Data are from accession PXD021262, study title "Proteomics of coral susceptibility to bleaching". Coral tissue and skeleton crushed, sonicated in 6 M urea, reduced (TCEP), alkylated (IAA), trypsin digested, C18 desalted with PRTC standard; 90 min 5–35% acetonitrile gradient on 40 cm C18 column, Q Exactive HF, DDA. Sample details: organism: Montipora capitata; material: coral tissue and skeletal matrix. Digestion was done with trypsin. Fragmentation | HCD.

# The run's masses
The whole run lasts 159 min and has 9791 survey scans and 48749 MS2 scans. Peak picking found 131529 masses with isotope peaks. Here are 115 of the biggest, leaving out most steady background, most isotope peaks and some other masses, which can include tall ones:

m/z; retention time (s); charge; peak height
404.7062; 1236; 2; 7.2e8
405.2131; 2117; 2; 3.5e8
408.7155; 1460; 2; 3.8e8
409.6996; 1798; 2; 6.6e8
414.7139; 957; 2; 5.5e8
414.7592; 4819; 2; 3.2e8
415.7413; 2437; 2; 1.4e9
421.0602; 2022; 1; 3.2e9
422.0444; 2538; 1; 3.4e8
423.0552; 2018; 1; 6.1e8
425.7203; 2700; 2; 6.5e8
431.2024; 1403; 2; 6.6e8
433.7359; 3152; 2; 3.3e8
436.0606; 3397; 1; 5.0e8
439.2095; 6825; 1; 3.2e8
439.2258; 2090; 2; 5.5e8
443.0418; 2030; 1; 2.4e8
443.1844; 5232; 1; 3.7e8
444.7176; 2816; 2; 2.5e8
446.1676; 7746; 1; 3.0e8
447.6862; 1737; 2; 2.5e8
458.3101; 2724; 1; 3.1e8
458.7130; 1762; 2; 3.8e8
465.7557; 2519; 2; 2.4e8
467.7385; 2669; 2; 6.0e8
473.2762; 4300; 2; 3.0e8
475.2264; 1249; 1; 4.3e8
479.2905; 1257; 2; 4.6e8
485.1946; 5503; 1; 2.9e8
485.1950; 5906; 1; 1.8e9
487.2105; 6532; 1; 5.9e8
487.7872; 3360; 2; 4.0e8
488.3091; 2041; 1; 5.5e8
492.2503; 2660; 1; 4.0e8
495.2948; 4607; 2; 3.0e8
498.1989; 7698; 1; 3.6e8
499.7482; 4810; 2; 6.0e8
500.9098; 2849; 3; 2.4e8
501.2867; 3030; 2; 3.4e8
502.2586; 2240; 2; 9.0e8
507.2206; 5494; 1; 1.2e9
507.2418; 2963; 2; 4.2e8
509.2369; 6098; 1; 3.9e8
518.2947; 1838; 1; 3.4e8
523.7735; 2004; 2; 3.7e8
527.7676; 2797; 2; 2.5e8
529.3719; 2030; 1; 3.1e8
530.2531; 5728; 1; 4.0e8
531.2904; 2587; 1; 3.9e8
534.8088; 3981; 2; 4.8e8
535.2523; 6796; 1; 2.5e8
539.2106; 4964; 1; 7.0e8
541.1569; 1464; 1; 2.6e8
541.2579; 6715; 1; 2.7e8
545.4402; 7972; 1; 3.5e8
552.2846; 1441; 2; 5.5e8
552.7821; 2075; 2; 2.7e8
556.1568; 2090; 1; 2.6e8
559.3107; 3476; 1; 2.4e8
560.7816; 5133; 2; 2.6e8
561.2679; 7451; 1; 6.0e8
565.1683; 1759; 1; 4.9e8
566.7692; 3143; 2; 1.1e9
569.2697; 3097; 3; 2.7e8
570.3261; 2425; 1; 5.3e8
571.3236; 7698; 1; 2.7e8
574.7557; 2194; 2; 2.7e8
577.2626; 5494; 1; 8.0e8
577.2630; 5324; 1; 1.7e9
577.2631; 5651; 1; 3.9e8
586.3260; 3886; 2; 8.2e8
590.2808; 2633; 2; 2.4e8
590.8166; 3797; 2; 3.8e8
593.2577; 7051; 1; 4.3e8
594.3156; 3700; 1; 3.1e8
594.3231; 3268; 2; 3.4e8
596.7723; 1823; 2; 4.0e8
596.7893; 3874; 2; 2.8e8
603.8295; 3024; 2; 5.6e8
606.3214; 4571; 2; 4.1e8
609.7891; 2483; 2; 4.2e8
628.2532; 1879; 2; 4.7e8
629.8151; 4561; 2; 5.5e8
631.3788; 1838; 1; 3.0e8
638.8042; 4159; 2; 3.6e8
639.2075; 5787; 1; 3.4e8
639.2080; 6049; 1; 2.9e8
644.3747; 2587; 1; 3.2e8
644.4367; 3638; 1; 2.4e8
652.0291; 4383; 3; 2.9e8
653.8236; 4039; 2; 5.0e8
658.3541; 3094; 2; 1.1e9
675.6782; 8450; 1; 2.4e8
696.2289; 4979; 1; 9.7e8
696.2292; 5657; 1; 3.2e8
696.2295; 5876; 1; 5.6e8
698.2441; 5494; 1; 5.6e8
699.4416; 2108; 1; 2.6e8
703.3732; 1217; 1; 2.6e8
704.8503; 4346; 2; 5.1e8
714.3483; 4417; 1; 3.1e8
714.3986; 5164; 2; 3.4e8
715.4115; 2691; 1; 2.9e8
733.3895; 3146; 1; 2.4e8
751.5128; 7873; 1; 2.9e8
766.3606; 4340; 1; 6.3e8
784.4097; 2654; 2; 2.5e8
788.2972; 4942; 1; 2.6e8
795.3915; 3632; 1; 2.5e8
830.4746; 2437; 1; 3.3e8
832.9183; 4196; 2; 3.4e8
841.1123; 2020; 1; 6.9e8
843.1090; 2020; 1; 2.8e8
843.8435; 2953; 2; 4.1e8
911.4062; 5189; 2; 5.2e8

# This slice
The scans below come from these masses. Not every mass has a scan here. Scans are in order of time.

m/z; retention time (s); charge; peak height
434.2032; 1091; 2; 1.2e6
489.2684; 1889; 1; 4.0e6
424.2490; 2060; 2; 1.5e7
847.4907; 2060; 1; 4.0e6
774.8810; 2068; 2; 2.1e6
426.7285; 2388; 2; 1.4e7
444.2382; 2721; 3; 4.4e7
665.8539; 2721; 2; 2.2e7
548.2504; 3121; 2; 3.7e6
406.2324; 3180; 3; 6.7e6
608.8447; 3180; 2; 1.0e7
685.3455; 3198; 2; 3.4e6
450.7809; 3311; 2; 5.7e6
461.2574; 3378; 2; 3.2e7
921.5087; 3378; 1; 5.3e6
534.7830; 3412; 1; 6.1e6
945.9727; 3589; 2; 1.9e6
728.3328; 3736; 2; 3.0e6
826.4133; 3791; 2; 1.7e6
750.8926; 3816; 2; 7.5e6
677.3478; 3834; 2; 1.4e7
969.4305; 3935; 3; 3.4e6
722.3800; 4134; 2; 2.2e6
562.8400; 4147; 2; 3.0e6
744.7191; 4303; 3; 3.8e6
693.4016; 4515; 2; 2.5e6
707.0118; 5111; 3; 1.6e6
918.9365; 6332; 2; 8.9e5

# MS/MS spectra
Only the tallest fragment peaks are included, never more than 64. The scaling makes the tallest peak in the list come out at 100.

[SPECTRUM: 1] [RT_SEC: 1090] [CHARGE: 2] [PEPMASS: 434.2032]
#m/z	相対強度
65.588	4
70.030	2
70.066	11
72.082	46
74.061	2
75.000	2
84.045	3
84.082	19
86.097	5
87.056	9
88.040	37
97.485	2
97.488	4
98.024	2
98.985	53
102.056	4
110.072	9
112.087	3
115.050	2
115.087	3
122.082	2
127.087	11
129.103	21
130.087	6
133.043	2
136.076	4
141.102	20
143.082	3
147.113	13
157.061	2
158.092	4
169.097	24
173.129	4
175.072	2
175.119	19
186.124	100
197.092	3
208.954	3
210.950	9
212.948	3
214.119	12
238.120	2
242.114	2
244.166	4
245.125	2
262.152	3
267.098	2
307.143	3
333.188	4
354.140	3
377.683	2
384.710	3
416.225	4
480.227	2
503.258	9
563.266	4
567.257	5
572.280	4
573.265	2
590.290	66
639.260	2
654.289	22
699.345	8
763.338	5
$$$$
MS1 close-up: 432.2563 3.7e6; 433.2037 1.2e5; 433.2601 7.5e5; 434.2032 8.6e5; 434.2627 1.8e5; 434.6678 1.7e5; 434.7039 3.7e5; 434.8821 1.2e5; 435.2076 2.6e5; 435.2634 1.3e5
Call: NVSSM[Oxidation]ASR
Estimated confidence: probable, 90%
Other candidates: nothing close
Marked peaks: 72.082 imm. V, 87.056 a1, 112.087 imm. R-17, 158.092 y1-17, 175.119 y1, 186.124 a2, 197.092 b2-17, 214.119 b2, 245.125 y2-17, 262.152 y2, 333.188 y3, 416.225 y4-64, 480.227 y4, 503.258 y5-64, 567.257 y5, 590.290 y6-64, 654.289 y6

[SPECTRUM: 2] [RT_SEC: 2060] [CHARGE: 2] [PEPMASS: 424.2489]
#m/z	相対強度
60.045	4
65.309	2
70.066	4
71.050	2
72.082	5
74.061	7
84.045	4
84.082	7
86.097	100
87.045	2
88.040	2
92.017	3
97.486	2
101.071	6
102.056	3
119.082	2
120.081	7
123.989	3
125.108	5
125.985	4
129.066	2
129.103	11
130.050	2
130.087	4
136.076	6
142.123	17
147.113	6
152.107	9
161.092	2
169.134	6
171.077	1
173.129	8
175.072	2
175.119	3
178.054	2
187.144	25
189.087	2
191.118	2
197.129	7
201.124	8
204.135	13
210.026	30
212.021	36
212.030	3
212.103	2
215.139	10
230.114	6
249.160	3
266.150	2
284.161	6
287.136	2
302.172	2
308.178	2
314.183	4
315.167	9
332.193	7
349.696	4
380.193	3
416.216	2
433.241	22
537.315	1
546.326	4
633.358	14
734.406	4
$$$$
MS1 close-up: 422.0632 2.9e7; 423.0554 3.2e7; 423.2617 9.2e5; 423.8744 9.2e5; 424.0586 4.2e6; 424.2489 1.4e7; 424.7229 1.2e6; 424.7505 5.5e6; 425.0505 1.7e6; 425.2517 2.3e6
Call: LTSITQGK
Estimated confidence: confident, 99%
Other candidates: nothing close
Marked peaks: 60.045 imm. S, 74.061 imm. T, 84.045 imm. Q-17, 84.082 imm. K-17, 86.097 imm. L/I, 101.071 imm. Q, 129.103 y1-18, 130.087 y1-17, 147.113 y1, 161.092 int TS-28, 171.077 int TS-18, 173.129 int SI-28, 187.144 a2, 189.087 int TS, 197.129 b2-18, 201.124 int SI, 204.135 y2, 212.103 int TQ-18, 215.139 b2, 230.114 int TQ, 284.161 b3-18, 287.136 int TQG, 302.172 b3, 308.178 y6-18^2+, 314.183 y3-18, 315.167 y3-17, 332.193 y3, 416.216 y4-17, 433.241 y4, 546.326 y5, 633.358 y6, 734.406 y7

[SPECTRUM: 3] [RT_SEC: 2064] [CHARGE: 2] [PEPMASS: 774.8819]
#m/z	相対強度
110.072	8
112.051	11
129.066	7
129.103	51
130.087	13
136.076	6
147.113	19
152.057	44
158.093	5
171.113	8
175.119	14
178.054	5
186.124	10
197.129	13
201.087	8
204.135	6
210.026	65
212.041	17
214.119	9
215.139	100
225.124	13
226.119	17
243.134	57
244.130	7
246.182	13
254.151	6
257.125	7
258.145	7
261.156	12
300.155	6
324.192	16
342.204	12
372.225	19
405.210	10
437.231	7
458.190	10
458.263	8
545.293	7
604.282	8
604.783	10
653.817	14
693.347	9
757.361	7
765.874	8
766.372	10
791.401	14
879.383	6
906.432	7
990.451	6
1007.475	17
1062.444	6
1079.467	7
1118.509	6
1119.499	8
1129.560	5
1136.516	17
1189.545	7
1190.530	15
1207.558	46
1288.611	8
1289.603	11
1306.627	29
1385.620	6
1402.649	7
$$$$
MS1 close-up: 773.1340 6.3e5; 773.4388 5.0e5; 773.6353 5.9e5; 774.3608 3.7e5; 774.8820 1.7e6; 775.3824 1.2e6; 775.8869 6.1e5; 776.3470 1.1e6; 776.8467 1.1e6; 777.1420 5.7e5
Call: EIVAETDRETGSNK
Estimated confidence: confident, 99%
Other candidates: nothing close
Marked peaks: 129.103 y1-18, 130.087 y1-17, 147.113 y1, 171.113 int VA, 201.087 int AE, 215.139 a2, 225.124 b2-18, 243.134 b2, 244.130 y2-17, 261.156 y2, 300.155 int VAE, 324.192 b3-18, 342.204 b3, 405.210 y4, 604.282 y11^2+, 604.783 y11^2+ isotope, 653.817 y12^2+, 765.874 parent-18^2+, 766.372 parent-17^2+, 791.401 y7, 906.432 y8, 990.451 y9-17, 1007.475 y9, 1118.509 y10-18, 1119.499 y10-17, 1136.516 y10, 1189.545 y11-18, 1190.530 y11-17, 1207.558 y11, 1288.611 b12, 1289.603 y12-17, 1306.627 y12, 1385.620 b13-17, 1402.649 b13

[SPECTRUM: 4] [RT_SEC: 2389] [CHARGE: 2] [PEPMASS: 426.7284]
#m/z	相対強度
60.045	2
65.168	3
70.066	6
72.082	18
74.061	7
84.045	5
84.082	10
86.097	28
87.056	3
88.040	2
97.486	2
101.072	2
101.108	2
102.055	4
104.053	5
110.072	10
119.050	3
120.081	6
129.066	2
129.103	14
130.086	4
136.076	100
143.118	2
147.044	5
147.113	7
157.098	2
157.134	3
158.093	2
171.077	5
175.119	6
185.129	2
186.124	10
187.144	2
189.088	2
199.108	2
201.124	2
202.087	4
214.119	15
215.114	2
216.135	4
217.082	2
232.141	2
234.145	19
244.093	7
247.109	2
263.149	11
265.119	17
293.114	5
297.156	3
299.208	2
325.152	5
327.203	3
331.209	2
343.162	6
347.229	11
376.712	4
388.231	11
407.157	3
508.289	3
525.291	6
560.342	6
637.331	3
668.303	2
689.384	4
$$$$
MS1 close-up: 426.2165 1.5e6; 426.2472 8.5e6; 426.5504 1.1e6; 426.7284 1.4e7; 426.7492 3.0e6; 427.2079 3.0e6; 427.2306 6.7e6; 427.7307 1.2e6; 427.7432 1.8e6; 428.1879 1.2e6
Call: YENVISK
Estimated confidence: confident, 99%
Other candidates: nothing close
Marked peaks: 60.045 imm. S, 72.082 imm. V, 84.045 imm. E-18, 84.082 imm. K-17, 86.097 imm. L/I, 87.056 imm. N, 101.108 imm. K, 102.055 imm. E, 129.103 y1-18, 130.086 y1-17, 136.076 imm. Y, 147.113 y1, 186.124 int NV-28, 201.124 int IS, 214.119 int NV, 216.135 y2-18, 234.145 y2, 244.093 int EN, 265.119 a2, 293.114 b2, 325.152 int ENV-18, 327.203 int NVI, 343.162 int ENV, 347.229 y3, 407.157 b3, 560.342 y5, 689.384 y6

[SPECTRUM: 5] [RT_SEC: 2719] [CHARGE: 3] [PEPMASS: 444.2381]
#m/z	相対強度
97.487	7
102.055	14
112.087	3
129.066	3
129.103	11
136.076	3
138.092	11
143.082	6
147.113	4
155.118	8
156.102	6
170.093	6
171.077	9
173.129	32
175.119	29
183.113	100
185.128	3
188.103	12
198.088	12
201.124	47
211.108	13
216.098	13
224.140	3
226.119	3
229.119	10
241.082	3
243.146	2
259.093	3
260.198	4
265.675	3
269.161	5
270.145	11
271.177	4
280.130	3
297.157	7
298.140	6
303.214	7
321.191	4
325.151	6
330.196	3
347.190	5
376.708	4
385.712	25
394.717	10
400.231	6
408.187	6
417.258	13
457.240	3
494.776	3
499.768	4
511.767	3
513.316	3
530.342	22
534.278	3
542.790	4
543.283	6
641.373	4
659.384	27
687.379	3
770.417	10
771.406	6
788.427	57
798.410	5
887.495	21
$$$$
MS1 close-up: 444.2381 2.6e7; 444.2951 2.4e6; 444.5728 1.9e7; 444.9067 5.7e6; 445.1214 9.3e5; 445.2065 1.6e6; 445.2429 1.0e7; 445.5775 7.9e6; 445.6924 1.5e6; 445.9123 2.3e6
Call: TVQDVEERVQK
Estimated confidence: confident, 98%
Other candidates: nothing close
Marked peaks: 102.055 imm. E, 112.087 imm. R-17, 129.103 y1-18, 138.092 y2^2+, 147.113 y1, 173.129 a2, 183.113 b2-18, 201.124 b2, 211.108 int VE-18, 229.119 int VE, 241.082 int EE-18, 259.093 int EE, 265.675 y4^2+, 321.191 y5-18^2+, 330.196 y5^2+, 385.712 y6-18^2+, 394.717 y6^2+, 513.316 y4-17, 530.342 y4, 543.283 b5, 641.373 y5-18, 659.384 y5, 770.417 y6-18, 771.406 y6-17, 788.427 y6, 887.495 y7

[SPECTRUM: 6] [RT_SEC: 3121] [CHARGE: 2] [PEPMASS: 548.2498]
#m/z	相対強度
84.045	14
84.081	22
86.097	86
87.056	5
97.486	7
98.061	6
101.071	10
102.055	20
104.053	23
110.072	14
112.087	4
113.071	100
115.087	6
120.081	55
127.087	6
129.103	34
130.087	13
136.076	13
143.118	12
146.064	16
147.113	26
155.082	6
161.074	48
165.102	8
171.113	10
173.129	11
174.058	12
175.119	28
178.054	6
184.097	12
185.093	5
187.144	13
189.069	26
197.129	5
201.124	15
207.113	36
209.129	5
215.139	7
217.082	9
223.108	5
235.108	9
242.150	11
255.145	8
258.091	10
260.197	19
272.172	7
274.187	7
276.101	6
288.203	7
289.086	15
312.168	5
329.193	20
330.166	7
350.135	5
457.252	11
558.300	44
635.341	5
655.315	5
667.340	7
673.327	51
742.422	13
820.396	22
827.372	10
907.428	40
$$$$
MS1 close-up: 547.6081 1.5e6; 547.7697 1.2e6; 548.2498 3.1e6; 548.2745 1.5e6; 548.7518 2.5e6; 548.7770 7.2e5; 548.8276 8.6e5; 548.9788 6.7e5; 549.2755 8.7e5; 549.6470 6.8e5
Call: GMSFDTQGPR
Estimated confidence: confident, 99%
Other candidates: nothing close
Marked peaks: 84.045 imm. Q-17, 101.071 imm. Q, 104.053 imm. M, 112.087 imm. R-17, 120.081 imm. F, 161.074 a2, 175.119 y1, 189.069 b2, 255.145 y2-17, 258.091 b3-18, 272.172 y2, 276.101 b3, 312.168 y3-17, 329.193 y3, 350.135 int SFD, 457.252 y4, 558.300 y5, 655.315 y6-18, 673.327 y6, 820.396 y7, 907.428 y8

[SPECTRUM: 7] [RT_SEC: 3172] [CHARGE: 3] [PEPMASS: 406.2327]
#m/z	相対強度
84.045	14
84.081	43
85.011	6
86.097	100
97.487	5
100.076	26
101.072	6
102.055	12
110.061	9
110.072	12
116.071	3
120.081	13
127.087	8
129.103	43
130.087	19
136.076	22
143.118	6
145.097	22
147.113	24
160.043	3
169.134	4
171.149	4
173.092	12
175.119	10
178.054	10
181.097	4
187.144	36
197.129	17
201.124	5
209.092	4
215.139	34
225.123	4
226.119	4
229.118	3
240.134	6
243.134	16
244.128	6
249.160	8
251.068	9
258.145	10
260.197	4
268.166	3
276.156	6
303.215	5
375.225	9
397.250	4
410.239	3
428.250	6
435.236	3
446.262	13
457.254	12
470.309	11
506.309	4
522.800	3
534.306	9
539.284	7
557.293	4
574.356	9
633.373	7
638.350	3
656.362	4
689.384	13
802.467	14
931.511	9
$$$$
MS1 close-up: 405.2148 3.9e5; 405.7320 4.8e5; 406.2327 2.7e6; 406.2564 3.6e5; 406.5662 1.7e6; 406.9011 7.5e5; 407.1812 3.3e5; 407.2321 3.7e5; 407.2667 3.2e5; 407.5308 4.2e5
Call: ATLEVEKAVEK
Estimated confidence: confident, 99%
Other candidates: nothing close
Marked peaks: 84.045 imm. E-18, 84.081 imm. K-17, 86.097 imm. L/I, 102.055 imm. E, 129.103 y1-18, 130.087 y1-17, 145.097 a2, 147.113 y1, 173.092 b2, 258.145 y2-18, 268.166 b3-18, 276.156 y2, 375.225 y3, 428.250 y4-18, 446.262 y4, 457.254 y8-18^2+, 522.800 y9^2+, 574.356 y5, 802.467 y7, 931.511 y8

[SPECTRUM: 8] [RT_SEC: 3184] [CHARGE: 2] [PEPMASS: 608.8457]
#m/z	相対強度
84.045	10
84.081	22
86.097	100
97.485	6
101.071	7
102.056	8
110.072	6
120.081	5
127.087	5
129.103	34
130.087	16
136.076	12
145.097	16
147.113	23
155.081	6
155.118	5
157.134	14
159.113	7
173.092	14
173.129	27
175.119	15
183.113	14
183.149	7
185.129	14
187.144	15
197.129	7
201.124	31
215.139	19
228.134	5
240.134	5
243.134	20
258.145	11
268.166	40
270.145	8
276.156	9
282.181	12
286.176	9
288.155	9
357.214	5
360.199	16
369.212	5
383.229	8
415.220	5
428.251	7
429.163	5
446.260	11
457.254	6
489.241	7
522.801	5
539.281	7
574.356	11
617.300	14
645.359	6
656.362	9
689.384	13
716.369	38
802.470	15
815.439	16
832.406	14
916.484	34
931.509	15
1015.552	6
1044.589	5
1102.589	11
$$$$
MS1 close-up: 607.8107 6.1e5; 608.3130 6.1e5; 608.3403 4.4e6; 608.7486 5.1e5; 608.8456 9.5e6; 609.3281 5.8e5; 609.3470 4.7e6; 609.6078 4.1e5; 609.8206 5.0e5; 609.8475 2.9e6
Same neutral mass as scan 7, in a different charge state and at about the same time. The peaks in common include scan 7's b2, y1, y2, y4, y5, y7, y8 and y9^2+.
Call: ATLEVEKAVEK
Estimated confidence: confident, 99%
Other candidates: nothing close
Marked peaks: 84.045 imm. E-18, 84.081 imm. K-17, 86.097 imm. L/I, 102.056 imm. E, 129.103 y1-18, 130.087 y1-17, 145.097 a2, 147.113 y1, 155.081 b2-18, 173.092 b2, 258.145 y2-18, 268.166 b3-18, 276.156 y2, 286.176 b3, 357.214 y3-18, 415.220 b4, 428.251 y4-18, 446.260 y4, 457.254 y8-18^2+, 522.801 y9^2+, 574.356 y5, 802.470 y7, 931.509 y8, 1044.589 y9

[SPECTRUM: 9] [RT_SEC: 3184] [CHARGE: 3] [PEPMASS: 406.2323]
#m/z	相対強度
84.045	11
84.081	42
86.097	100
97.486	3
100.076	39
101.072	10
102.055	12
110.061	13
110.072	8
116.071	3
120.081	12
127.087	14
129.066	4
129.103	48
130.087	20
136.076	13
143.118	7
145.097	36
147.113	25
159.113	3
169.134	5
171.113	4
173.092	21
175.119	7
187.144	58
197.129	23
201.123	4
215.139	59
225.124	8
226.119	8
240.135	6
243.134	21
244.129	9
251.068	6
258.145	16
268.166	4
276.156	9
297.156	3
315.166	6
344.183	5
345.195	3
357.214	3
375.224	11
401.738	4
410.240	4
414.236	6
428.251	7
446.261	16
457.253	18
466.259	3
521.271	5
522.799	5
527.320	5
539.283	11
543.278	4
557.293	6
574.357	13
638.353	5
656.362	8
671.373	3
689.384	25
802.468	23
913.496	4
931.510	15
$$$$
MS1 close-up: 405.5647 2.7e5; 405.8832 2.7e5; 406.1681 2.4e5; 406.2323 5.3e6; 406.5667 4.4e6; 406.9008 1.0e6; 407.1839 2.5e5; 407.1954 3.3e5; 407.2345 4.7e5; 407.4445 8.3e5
Same precursor as scan 7 and at about the same time. The peaks in common include that scan's y1, y2, y3, y4, y5, y7, y8 and y9^2+.
Call: ATLEVEKAVEK
Estimated confidence: confident, 99%
Other candidates: nothing close
Marked peaks: 84.045 imm. E-18, 84.081 imm. K-17, 86.097 imm. L/I, 102.055 imm. E, 129.103 y1-18, 130.087 y1-17, 145.097 a2, 147.113 y1, 173.092 b2, 258.145 y2-18, 268.166 b3-18, 276.156 y2, 344.183 int TLE, 357.214 y3-18, 375.224 y3, 401.738 y7^2+, 428.251 y4-18, 446.261 y4, 457.253 y8-18^2+, 466.259 y8^2+, 522.799 y9^2+, 574.357 y5, 802.468 y7, 913.496 y8-18, 931.510 y8

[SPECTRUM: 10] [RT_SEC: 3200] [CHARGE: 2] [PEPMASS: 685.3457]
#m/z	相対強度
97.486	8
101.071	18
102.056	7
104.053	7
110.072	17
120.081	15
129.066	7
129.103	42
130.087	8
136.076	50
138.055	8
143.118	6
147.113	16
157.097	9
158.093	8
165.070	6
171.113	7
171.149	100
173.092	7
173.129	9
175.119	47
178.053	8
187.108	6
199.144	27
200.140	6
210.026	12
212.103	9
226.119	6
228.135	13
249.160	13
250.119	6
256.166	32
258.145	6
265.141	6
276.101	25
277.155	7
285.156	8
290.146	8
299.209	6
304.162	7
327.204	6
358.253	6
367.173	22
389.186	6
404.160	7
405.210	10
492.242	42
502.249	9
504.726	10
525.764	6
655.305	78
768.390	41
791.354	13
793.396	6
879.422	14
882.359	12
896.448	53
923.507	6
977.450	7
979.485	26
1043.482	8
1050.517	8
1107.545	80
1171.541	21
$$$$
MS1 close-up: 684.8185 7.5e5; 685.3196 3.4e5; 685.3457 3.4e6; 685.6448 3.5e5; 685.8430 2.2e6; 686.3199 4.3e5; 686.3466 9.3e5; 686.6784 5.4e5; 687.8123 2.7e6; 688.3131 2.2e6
Call: VVGAM[Oxidation]QLYSTER
Estimated confidence: confident, 99%
Other candidates: nothing close
Marked peaks: 101.071 imm. Q, 102.056 imm. E, 104.053 imm. M, 129.066 int GA, 129.103 int VG-28, 136.076 imm. Y, 157.097 int VG, 158.093 y1-17, 171.149 a2, 175.119 y1, 199.144 b2, 228.135 int VGA, 249.160 int LY-28, 256.166 b3, 276.101 int M[Oxidation]Q, 277.155 int LY, 299.209 a4, 304.162 y2, 327.204 b4, 389.186 int M[Oxidation]QL, 404.160 int GAM[Oxidation]Q, 405.210 y3, 492.242 y4, 655.305 y5, 768.390 y6, 879.422 y7-17, 896.448 y7, 979.485 y8-64, 1043.482 y8, 1050.517 y9-64, 1107.545 y10-64, 1171.541 y10

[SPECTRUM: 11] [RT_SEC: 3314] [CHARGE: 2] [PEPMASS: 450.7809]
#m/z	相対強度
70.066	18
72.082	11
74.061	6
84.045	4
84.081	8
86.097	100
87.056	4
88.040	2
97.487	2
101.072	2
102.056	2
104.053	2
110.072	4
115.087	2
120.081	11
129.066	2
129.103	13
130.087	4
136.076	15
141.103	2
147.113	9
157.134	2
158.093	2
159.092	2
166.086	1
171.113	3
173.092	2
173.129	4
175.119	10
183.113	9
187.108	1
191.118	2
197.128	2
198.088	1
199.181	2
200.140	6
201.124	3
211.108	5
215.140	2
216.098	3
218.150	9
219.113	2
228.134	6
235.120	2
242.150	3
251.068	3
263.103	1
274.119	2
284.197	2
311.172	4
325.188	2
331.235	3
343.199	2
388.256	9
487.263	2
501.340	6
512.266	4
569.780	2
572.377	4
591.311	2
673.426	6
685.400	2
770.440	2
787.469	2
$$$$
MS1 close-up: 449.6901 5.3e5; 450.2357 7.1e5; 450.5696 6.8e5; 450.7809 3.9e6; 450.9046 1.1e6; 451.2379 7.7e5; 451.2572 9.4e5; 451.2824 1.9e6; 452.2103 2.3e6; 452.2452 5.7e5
Call: LNTALGLAK
Estimated confidence: confident, 99%
Other candidates: nothing close
Marked peaks: 74.061 imm. T, 84.081 imm. K-17, 86.097 imm. L/I, 87.056 imm. N, 129.103 y1-18, 130.087 y1-17, 147.113 y1, 171.113 int LG, 173.092 int TA, 198.088 int NT-18, 200.140 a2, 201.124 y2-17, 211.108 b2-17, 216.098 int NT, 218.150 y2, 228.134 b2, 242.150 int ALG, 284.197 int LGL, 311.172 b3-18, 331.235 y3, 343.199 int TALG, 388.256 y4, 501.340 y5, 572.377 y6, 673.426 y7, 770.440 y8-17, 787.469 y8

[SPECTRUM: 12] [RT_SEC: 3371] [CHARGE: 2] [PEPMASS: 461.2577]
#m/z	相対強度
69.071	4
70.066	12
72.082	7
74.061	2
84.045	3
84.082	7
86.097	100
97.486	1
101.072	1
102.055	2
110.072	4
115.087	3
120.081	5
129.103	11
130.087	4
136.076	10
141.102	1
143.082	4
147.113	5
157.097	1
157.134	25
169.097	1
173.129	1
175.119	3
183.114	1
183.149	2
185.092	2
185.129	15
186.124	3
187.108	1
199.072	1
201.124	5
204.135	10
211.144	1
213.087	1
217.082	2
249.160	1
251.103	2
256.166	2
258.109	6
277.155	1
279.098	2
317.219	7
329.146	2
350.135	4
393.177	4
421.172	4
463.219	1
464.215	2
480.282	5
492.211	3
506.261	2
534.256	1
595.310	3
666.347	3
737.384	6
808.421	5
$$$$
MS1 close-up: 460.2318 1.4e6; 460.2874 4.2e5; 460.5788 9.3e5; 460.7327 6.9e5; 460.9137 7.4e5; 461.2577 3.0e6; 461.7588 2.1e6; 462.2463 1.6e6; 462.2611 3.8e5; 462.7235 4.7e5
Call: AAIADYLGK
Estimated confidence: confident, 99%
Other candidates: nothing close
Marked peaks: 84.082 imm. K-17, 86.097 imm. L/I, 115.087 a2, 129.103 y1-18, 130.087 y1-17, 136.076 imm. Y, 143.082 b2, 147.113 y1, 157.134 int AI-28, 185.129 int AI, 186.124 y2-18, 187.108 y2-17, 204.135 y2, 249.160 int YL-28, 251.103 int DY-28, 256.166 b3, 277.155 int YL, 279.098 int DY, 317.219 y3, 350.135 int ADY, 463.219 int IADY, 480.282 y4, 595.310 y5, 666.347 y6

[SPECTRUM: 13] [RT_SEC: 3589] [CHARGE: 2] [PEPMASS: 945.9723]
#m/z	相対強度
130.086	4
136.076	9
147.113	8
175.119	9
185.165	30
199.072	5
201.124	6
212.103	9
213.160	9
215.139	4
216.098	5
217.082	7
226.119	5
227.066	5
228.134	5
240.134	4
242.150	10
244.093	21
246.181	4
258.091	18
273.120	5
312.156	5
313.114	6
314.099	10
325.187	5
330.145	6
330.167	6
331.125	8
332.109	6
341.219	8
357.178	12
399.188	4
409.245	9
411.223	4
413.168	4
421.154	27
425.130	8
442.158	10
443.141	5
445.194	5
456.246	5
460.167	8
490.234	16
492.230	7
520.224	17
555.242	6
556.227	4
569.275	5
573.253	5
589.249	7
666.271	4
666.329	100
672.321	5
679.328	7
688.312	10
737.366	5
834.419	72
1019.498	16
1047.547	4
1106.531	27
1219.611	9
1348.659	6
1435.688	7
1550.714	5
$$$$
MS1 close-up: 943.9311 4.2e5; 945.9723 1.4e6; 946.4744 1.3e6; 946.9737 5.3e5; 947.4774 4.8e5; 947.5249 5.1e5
Call: unidentified

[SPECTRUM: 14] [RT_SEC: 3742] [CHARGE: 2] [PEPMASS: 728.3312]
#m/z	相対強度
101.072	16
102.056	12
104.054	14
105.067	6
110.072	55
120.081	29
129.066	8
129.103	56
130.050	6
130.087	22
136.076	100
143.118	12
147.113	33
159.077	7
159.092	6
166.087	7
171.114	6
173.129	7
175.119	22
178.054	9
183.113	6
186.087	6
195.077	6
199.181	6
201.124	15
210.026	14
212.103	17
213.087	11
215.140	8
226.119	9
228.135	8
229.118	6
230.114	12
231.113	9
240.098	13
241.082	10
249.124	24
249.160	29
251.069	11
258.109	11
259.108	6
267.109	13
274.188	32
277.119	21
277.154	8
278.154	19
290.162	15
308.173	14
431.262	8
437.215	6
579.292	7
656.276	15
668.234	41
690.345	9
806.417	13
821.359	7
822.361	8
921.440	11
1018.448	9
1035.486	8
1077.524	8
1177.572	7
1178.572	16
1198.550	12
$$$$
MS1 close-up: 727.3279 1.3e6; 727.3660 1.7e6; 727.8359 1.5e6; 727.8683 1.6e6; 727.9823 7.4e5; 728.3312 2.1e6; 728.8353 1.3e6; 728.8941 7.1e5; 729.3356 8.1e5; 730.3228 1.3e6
Call: QEYNDNLRQEF
Estimated confidence: probable, 95%
Other candidates: nothing close
Marked peaks: 101.072 a1, 102.056 imm. E, 120.081 imm. F, 136.076 imm. Y, 166.087 y1, 230.114 a2, 240.098 b2-18, 241.082 b2-17, 258.109 b2, 277.119 y2-18, 579.292 y4, 806.417 y6, 921.440 y7, 1035.486 y8, 1198.550 y9

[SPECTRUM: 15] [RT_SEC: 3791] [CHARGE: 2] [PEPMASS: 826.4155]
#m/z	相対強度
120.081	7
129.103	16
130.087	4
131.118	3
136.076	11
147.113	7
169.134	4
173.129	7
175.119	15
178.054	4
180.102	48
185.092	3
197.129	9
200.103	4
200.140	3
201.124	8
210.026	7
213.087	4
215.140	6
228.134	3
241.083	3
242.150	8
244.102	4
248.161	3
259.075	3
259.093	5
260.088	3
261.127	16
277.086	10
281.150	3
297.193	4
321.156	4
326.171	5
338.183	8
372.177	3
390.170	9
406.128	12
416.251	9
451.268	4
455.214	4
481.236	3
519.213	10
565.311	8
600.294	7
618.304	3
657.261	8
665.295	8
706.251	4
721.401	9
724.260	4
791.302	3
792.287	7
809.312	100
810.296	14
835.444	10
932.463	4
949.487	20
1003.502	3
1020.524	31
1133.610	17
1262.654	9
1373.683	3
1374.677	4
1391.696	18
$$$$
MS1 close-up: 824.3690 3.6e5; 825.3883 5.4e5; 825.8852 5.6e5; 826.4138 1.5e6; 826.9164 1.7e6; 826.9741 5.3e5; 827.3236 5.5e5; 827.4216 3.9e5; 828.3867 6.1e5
Call: IM[Oxidation]EELANNGVNIYR
Estimated confidence: confident, 99%
Other candidates: nothing close
Marked peaks: 136.076 imm. Y, 175.119 y1, 197.129 b2-64, 261.127 b2, 321.156 y2-17, 326.171 b3-64, 338.183 y2, 372.177 int EEL, 390.170 b3, 406.128 int M[Oxidation]EE, 451.268 y3, 455.214 b4-64, 519.213 b4, 565.311 y4, 721.401 y6, 835.444 y7, 932.463 y8-17, 949.487 y8, 1003.502 y9-17, 1020.524 y9, 1133.610 y10, 1262.654 y11, 1373.683 y12-18, 1374.677 y12-17, 1391.696 y12

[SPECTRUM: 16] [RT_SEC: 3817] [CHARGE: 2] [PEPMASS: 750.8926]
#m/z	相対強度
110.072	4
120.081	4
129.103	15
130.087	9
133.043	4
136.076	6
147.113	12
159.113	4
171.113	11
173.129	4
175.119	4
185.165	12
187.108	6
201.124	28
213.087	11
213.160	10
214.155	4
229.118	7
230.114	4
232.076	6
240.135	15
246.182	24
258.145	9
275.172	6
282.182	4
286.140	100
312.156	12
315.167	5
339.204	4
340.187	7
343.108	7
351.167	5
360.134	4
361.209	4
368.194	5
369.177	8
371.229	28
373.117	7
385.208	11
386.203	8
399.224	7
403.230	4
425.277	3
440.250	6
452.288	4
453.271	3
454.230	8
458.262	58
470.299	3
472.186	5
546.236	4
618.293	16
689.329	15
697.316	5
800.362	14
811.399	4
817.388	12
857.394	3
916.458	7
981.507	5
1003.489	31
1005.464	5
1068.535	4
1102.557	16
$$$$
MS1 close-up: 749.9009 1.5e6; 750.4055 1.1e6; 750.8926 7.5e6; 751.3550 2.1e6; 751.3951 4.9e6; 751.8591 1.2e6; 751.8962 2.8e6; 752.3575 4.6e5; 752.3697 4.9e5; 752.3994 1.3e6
Call: LGDIVSVQAC[Carbamidomethyl]PDVK
Estimated confidence: confident, 99%
Other candidates: nothing close
Marked peaks: 129.103 y1-18, 130.087 y1-17, 133.043 imm. C(cam), 147.113 y1, 159.113 int VS-28, 171.113 b2, 185.165 int IV-28, 187.108 int VS, 201.124 int DI-28, 213.087 int PD, 213.160 int IV, 229.118 int DI, 232.076 int AC[Carbamidomethyl], 246.182 y2, 258.145 a3, 286.140 b3, 312.156 int PDV, 315.167 int SVQ, 360.134 int QAC[Carbamidomethyl], 361.209 y3, 371.229 a4, 373.117 int C[Carbamidomethyl]PD, 385.208 int GDIV, 386.203 int SVQA, 399.224 b4, 440.250 y4-18, 458.262 y4, 472.186 int C[Carbamidomethyl]PDV, 618.293 y5, 689.329 y6, 800.362 y7-17, 817.388 y7, 916.458 y8, 1003.489 y9, 1102.557 y10

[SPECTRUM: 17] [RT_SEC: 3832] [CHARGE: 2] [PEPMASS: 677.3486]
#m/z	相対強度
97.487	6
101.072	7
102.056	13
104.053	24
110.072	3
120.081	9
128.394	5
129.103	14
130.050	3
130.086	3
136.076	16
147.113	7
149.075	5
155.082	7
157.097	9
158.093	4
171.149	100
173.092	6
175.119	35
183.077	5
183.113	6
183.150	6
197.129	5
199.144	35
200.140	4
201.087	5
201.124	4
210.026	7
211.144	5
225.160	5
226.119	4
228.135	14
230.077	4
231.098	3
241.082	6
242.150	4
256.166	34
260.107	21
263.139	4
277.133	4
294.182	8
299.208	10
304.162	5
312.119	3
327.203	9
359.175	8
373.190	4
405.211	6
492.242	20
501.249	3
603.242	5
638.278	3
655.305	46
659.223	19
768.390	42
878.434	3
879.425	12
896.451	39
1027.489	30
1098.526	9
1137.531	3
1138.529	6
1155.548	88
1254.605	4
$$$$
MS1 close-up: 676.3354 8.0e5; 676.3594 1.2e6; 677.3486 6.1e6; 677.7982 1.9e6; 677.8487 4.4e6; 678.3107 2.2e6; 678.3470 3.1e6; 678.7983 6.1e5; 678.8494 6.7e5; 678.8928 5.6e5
Relative to scan 10, the neutral mass is about 15.99 Da lighter. The peaks in common include that scan's b4, y1, y2, y3, y4, y5, y6 and y7. Shifted by that mass: that scan's y8 to 1027.489, y10 to 1155.548.
Call: VVGAMQLYSTER
Estimated confidence: confident, 99%
Other candidates: nothing close
Marked peaks: 101.072 imm. Q, 102.056 imm. E, 104.053 imm. M, 129.103 int VG-28, 136.076 imm. Y, 157.097 int VG, 158.093 y1-17, 171.149 a2, 175.119 y1, 199.144 b2, 228.135 int VGA, 231.098 int TE, 242.150 int QL, 256.166 b3, 260.107 int MQ, 299.208 a4, 304.162 y2, 327.203 b4, 359.175 int VGAM, 373.190 int MQL, 405.211 y3, 492.242 y4, 638.278 y5-17, 655.305 y5, 768.390 y6, 878.434 y7-18, 879.425 y7-17, 896.451 y7, 1027.489 y8, 1098.526 y9, 1137.531 y10-18, 1138.529 y10-17, 1155.548 y10, 1254.605 y11

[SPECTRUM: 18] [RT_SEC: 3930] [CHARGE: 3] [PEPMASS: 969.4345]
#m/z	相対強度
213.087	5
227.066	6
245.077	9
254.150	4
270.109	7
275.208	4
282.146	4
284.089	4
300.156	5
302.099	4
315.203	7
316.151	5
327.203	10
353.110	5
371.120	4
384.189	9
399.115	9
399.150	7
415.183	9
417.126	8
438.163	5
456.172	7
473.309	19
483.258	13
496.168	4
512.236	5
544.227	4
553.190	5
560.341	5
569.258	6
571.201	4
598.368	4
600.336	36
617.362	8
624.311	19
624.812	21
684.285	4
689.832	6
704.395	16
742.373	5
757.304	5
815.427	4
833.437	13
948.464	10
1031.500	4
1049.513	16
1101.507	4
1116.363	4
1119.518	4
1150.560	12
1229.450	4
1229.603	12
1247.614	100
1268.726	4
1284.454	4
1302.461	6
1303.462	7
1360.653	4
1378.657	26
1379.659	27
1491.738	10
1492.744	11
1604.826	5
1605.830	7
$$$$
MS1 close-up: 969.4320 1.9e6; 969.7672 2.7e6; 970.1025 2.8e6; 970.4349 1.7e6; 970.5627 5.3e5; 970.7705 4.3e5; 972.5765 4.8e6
Call: SIDDGDEDGPDGELLMPTTDGSESPTKK
Estimated confidence: probable, 90%
Other candidates: nothing close
Marked peaks: 213.087 int PD, 227.066 int DE-18, 245.077 int DE, 270.109 int DGP, 275.208 y2, 282.146 int GEL-18, 284.089 int GDE-18, 300.156 int GEL, 302.099 int GDE, 316.151 b3, 327.203 int PTK, 399.150 int EDGP, 415.183 int DGEL, 417.126 int DGDE, 473.309 y4, 512.236 int PDGEL, 560.341 y5, 624.311 y12^2+, 624.812 y12^2+ isotope, 689.832 y13^2+, 815.427 y8-18, 833.437 y8, 948.464 y9, 1031.500 y10-18, 1049.513 y10, 1150.560 y11, 1229.603 y12-18, 1247.614 y12, 1284.454 b13-18, 1302.461 b13, 1303.462 b13 isotope, 1360.653 y13-18, 1378.657 y13, 1379.659 y13 isotope, 1491.738 y14, 1492.744 y14 isotope, 1604.826 y15, 1605.830 y15 isotope

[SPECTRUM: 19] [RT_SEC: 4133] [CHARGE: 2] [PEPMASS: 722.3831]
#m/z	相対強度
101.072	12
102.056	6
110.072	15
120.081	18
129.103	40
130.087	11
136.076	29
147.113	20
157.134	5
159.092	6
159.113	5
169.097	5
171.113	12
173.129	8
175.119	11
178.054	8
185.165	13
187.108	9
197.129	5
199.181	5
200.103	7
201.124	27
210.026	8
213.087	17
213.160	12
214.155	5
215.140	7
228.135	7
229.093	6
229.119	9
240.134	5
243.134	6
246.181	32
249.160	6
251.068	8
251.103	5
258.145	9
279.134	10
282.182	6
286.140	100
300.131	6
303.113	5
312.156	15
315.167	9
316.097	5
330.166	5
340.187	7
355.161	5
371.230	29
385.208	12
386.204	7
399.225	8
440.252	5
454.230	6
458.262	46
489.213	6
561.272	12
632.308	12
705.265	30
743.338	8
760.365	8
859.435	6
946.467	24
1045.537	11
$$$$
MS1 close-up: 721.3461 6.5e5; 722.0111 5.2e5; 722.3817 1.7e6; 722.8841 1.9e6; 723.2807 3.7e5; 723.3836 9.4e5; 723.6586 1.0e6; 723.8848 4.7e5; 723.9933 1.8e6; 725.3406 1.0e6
Relative to scan 16, the neutral mass is about 57.02 Da lighter. The peaks in common include that scan's b2, b3, b4, y1, y2 and y4. Shifted by that mass: that scan's y5 to 561.272, y6 to 632.308, y7 to 760.365, y8 to 859.435, y9 to 946.467.
Call: LGDIVSVQACPDVK
Estimated confidence: confident, 99%
Other candidates: nothing close
Marked peaks: 101.072 imm. Q, 129.103 y1-18, 130.087 y1-17, 147.113 y1, 171.113 b2, 246.181 y2, 258.145 a3, 286.140 b3, 303.113 int QAC, 312.156 int PDV, 315.167 int SVQ, 316.097 int CPD, 371.230 a4, 385.208 int GDIV, 386.204 int SVQA, 399.225 b4, 440.252 y4-18, 458.262 y4, 561.272 y5, 632.308 y6, 743.338 y7-17, 760.365 y7, 859.435 y8, 946.467 y9, 1045.537 y10

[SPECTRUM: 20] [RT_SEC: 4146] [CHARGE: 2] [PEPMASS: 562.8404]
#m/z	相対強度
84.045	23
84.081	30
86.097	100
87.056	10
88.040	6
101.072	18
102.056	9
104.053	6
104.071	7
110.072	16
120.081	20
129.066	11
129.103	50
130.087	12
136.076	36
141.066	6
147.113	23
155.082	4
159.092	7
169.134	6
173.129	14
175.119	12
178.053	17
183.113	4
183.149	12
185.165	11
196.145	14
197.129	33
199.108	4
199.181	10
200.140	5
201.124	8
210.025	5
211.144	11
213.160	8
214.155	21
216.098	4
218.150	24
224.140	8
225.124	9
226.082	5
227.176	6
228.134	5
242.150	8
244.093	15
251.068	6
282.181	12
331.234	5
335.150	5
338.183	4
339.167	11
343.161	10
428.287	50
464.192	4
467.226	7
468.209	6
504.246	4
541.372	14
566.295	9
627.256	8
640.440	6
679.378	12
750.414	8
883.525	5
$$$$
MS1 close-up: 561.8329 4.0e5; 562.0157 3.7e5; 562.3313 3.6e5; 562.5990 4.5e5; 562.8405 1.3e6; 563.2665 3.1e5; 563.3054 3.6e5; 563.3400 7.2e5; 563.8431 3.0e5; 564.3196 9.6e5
Call: QINEVLPLAK
Estimated confidence: confident, 99%
Other candidates: nothing close
Marked peaks: 84.045 imm. E-18, 84.081 imm. K-17, 86.097 imm. L/I, 87.056 imm. N, 101.072 a1, 102.056 imm. E, 129.103 y1-18, 130.087 y1-17, 147.113 y1, 183.149 int LP-28, 185.165 int VL-28, 200.140 y2-18, 201.124 y2-17, 211.144 int LP, 213.160 int VL, 214.155 a2, 216.098 int NE-28, 218.150 y2, 224.140 b2-18, 225.124 b2-17, 226.082 int NE-18, 228.134 int IN, 242.150 b2, 244.093 int NE, 282.181 int PLA, 331.234 y3, 338.183 b3-18, 339.167 b3-17, 343.161 int NEV, 428.287 y4, 467.226 b4-18, 468.209 b4-17, 541.372 y5, 566.295 b5-18, 640.440 y6, 679.378 b6-18, 883.525 y8

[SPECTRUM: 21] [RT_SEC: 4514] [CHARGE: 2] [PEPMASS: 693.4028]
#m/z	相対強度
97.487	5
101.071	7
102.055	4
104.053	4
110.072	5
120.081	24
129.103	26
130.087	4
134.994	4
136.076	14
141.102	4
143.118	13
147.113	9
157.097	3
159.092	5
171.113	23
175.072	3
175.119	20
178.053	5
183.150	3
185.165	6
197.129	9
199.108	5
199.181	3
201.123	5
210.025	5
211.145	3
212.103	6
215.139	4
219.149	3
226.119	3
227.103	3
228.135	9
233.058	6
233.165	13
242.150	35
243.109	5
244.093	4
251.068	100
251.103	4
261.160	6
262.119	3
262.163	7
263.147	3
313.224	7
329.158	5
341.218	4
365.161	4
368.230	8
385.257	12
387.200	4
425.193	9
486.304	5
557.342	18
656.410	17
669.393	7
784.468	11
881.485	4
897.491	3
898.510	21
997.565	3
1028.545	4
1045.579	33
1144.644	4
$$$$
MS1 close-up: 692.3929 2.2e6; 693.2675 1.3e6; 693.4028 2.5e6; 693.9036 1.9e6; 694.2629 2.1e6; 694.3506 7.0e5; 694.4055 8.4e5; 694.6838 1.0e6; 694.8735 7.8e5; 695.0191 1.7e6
Call: LGAVFNQVATPLR
Estimated confidence: confident, 99%
Other candidates: nothing close
Marked peaks: 101.071 imm. Q, 120.081 imm. F, 143.118 a2, 171.113 b2, 175.119 y1, 183.150 int PL-28, 199.108 int TP, 211.145 int PL, 228.135 int QV, 242.150 b3, 243.109 int NQ, 262.119 int FN, 313.224 a4, 341.218 b4, 368.230 y3-17, 385.257 y3, 486.304 y4, 557.342 y5, 656.410 y6, 784.468 y7, 881.485 y8-17, 898.510 y8, 1028.545 y9-17, 1045.579 y9, 1144.644 y10

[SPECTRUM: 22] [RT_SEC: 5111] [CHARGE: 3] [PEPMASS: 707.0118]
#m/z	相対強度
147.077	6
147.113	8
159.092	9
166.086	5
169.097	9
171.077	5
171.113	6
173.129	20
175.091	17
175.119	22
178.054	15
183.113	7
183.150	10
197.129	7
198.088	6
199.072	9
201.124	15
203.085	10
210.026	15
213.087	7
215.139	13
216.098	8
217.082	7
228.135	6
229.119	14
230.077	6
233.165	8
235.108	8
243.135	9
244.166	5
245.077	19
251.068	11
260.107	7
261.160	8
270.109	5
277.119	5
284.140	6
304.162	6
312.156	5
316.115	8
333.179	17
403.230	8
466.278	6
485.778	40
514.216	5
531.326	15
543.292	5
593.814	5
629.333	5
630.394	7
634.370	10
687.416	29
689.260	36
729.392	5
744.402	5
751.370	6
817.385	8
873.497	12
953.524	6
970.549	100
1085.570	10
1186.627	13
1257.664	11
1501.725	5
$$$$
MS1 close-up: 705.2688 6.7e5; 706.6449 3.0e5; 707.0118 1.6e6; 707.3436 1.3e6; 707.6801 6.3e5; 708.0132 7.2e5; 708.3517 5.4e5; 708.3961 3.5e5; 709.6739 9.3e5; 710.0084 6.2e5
Call: AMQSSLDEATDPWGVKVER
Estimated confidence: confident, 99%
Other candidates: nothing close
Marked peaks: 159.092 imm. W, 173.129 int SL-28, 175.091 a2, 175.119 y1, 183.113 int SL-18, 198.088 int QS-18, 199.072 int TD-18, 201.124 int SL, 203.085 b2, 213.087 int DP, 216.098 int QS, 217.082 int TD, 229.119 int LD, 245.077 int DE, 260.107 int MQ, 284.140 int PW, 304.162 y2, 316.115 int DEA, 403.230 y3, 485.778 y8^2+, 531.326 y4, 543.292 y9^2+, 593.814 y10^2+, 629.333 y11^2+, 630.394 y5, 687.416 y6, 751.370 y13^2+, 873.497 y7, 953.524 y8-17, 970.549 y8, 1085.570 y9, 1186.627 y10, 1257.664 y11, 1501.725 y13

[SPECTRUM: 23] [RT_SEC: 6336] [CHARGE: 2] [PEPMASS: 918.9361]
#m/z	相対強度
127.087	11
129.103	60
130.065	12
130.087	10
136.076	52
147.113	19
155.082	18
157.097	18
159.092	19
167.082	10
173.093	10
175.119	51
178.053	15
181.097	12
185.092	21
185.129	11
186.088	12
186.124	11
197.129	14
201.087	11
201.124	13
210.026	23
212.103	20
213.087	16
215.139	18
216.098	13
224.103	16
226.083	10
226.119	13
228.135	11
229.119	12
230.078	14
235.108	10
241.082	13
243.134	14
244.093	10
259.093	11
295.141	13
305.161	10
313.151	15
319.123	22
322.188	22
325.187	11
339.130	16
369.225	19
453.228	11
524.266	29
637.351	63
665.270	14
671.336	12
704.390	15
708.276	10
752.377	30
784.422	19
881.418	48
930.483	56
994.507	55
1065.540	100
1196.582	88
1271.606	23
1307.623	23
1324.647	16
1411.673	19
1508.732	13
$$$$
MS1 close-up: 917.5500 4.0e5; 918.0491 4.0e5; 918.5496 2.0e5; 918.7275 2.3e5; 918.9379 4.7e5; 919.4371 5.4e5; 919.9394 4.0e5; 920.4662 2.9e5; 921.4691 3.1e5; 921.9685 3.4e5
Call: GVDGPSQMALEDIAMFR
Estimated confidence: confident, 99%
Other candidates: nothing close
Marked peaks: 127.087 int GP-28, 129.103 a2, 155.082 int GP, 157.097 b2, 167.082 int PS-18, 175.119 y1, 185.092 int PS, 185.129 int AL, 201.124 int DI-28, 215.139 int LE-28, 216.098 int SQ, 229.119 int DI, 243.134 int LE, 295.141 int PSQ-18, 305.161 y2-17, 313.151 int PSQ, 322.188 y2, 453.228 y3, 524.266 y4, 637.351 y5, 752.377 y6, 881.418 y7, 994.507 y8, 1065.540 y9, 1196.582 y10, 1307.623 y11-17, 1324.647 y11, 1411.673 y12, 1508.732 y13

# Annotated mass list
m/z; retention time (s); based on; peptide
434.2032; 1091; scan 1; NVSSM[Oxidation]ASR
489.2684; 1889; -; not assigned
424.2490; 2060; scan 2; LTSITQGK
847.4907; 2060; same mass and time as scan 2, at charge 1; LTSITQGK
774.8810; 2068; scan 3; EIVAETDRETGSNK
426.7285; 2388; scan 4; YENVISK
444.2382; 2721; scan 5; TVQDVEERVQK
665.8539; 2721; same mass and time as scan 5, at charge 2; TVQDVEERVQK
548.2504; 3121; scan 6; GMSFDTQGPR
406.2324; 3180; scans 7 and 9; ATLEVEKAVEK
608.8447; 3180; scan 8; ATLEVEKAVEK
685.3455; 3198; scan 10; VVGAM[Oxidation]QLYSTER
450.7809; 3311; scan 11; LNTALGLAK
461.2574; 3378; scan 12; AAIADYLGK
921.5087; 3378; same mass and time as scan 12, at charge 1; AAIADYLGK
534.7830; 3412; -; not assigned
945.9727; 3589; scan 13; not assigned
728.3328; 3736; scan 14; QEYNDNLRQEF
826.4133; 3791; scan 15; IM[Oxidation]EELANNGVNIYR
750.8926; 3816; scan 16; LGDIVSVQAC[Carbamidomethyl]PDVK
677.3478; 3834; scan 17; VVGAMQLYSTER
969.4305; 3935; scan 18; SIDDGDEDGPDGELLMPTTDGSESPTKK
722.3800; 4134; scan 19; LGDIVSVQACPDVK
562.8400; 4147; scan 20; QINEVLPLAK
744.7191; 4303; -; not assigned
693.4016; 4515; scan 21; LGAVFNQVATPLR
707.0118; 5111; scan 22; AMQSSLDEATDPWGVKVER
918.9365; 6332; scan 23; GVDGPSQMALEDIAMFR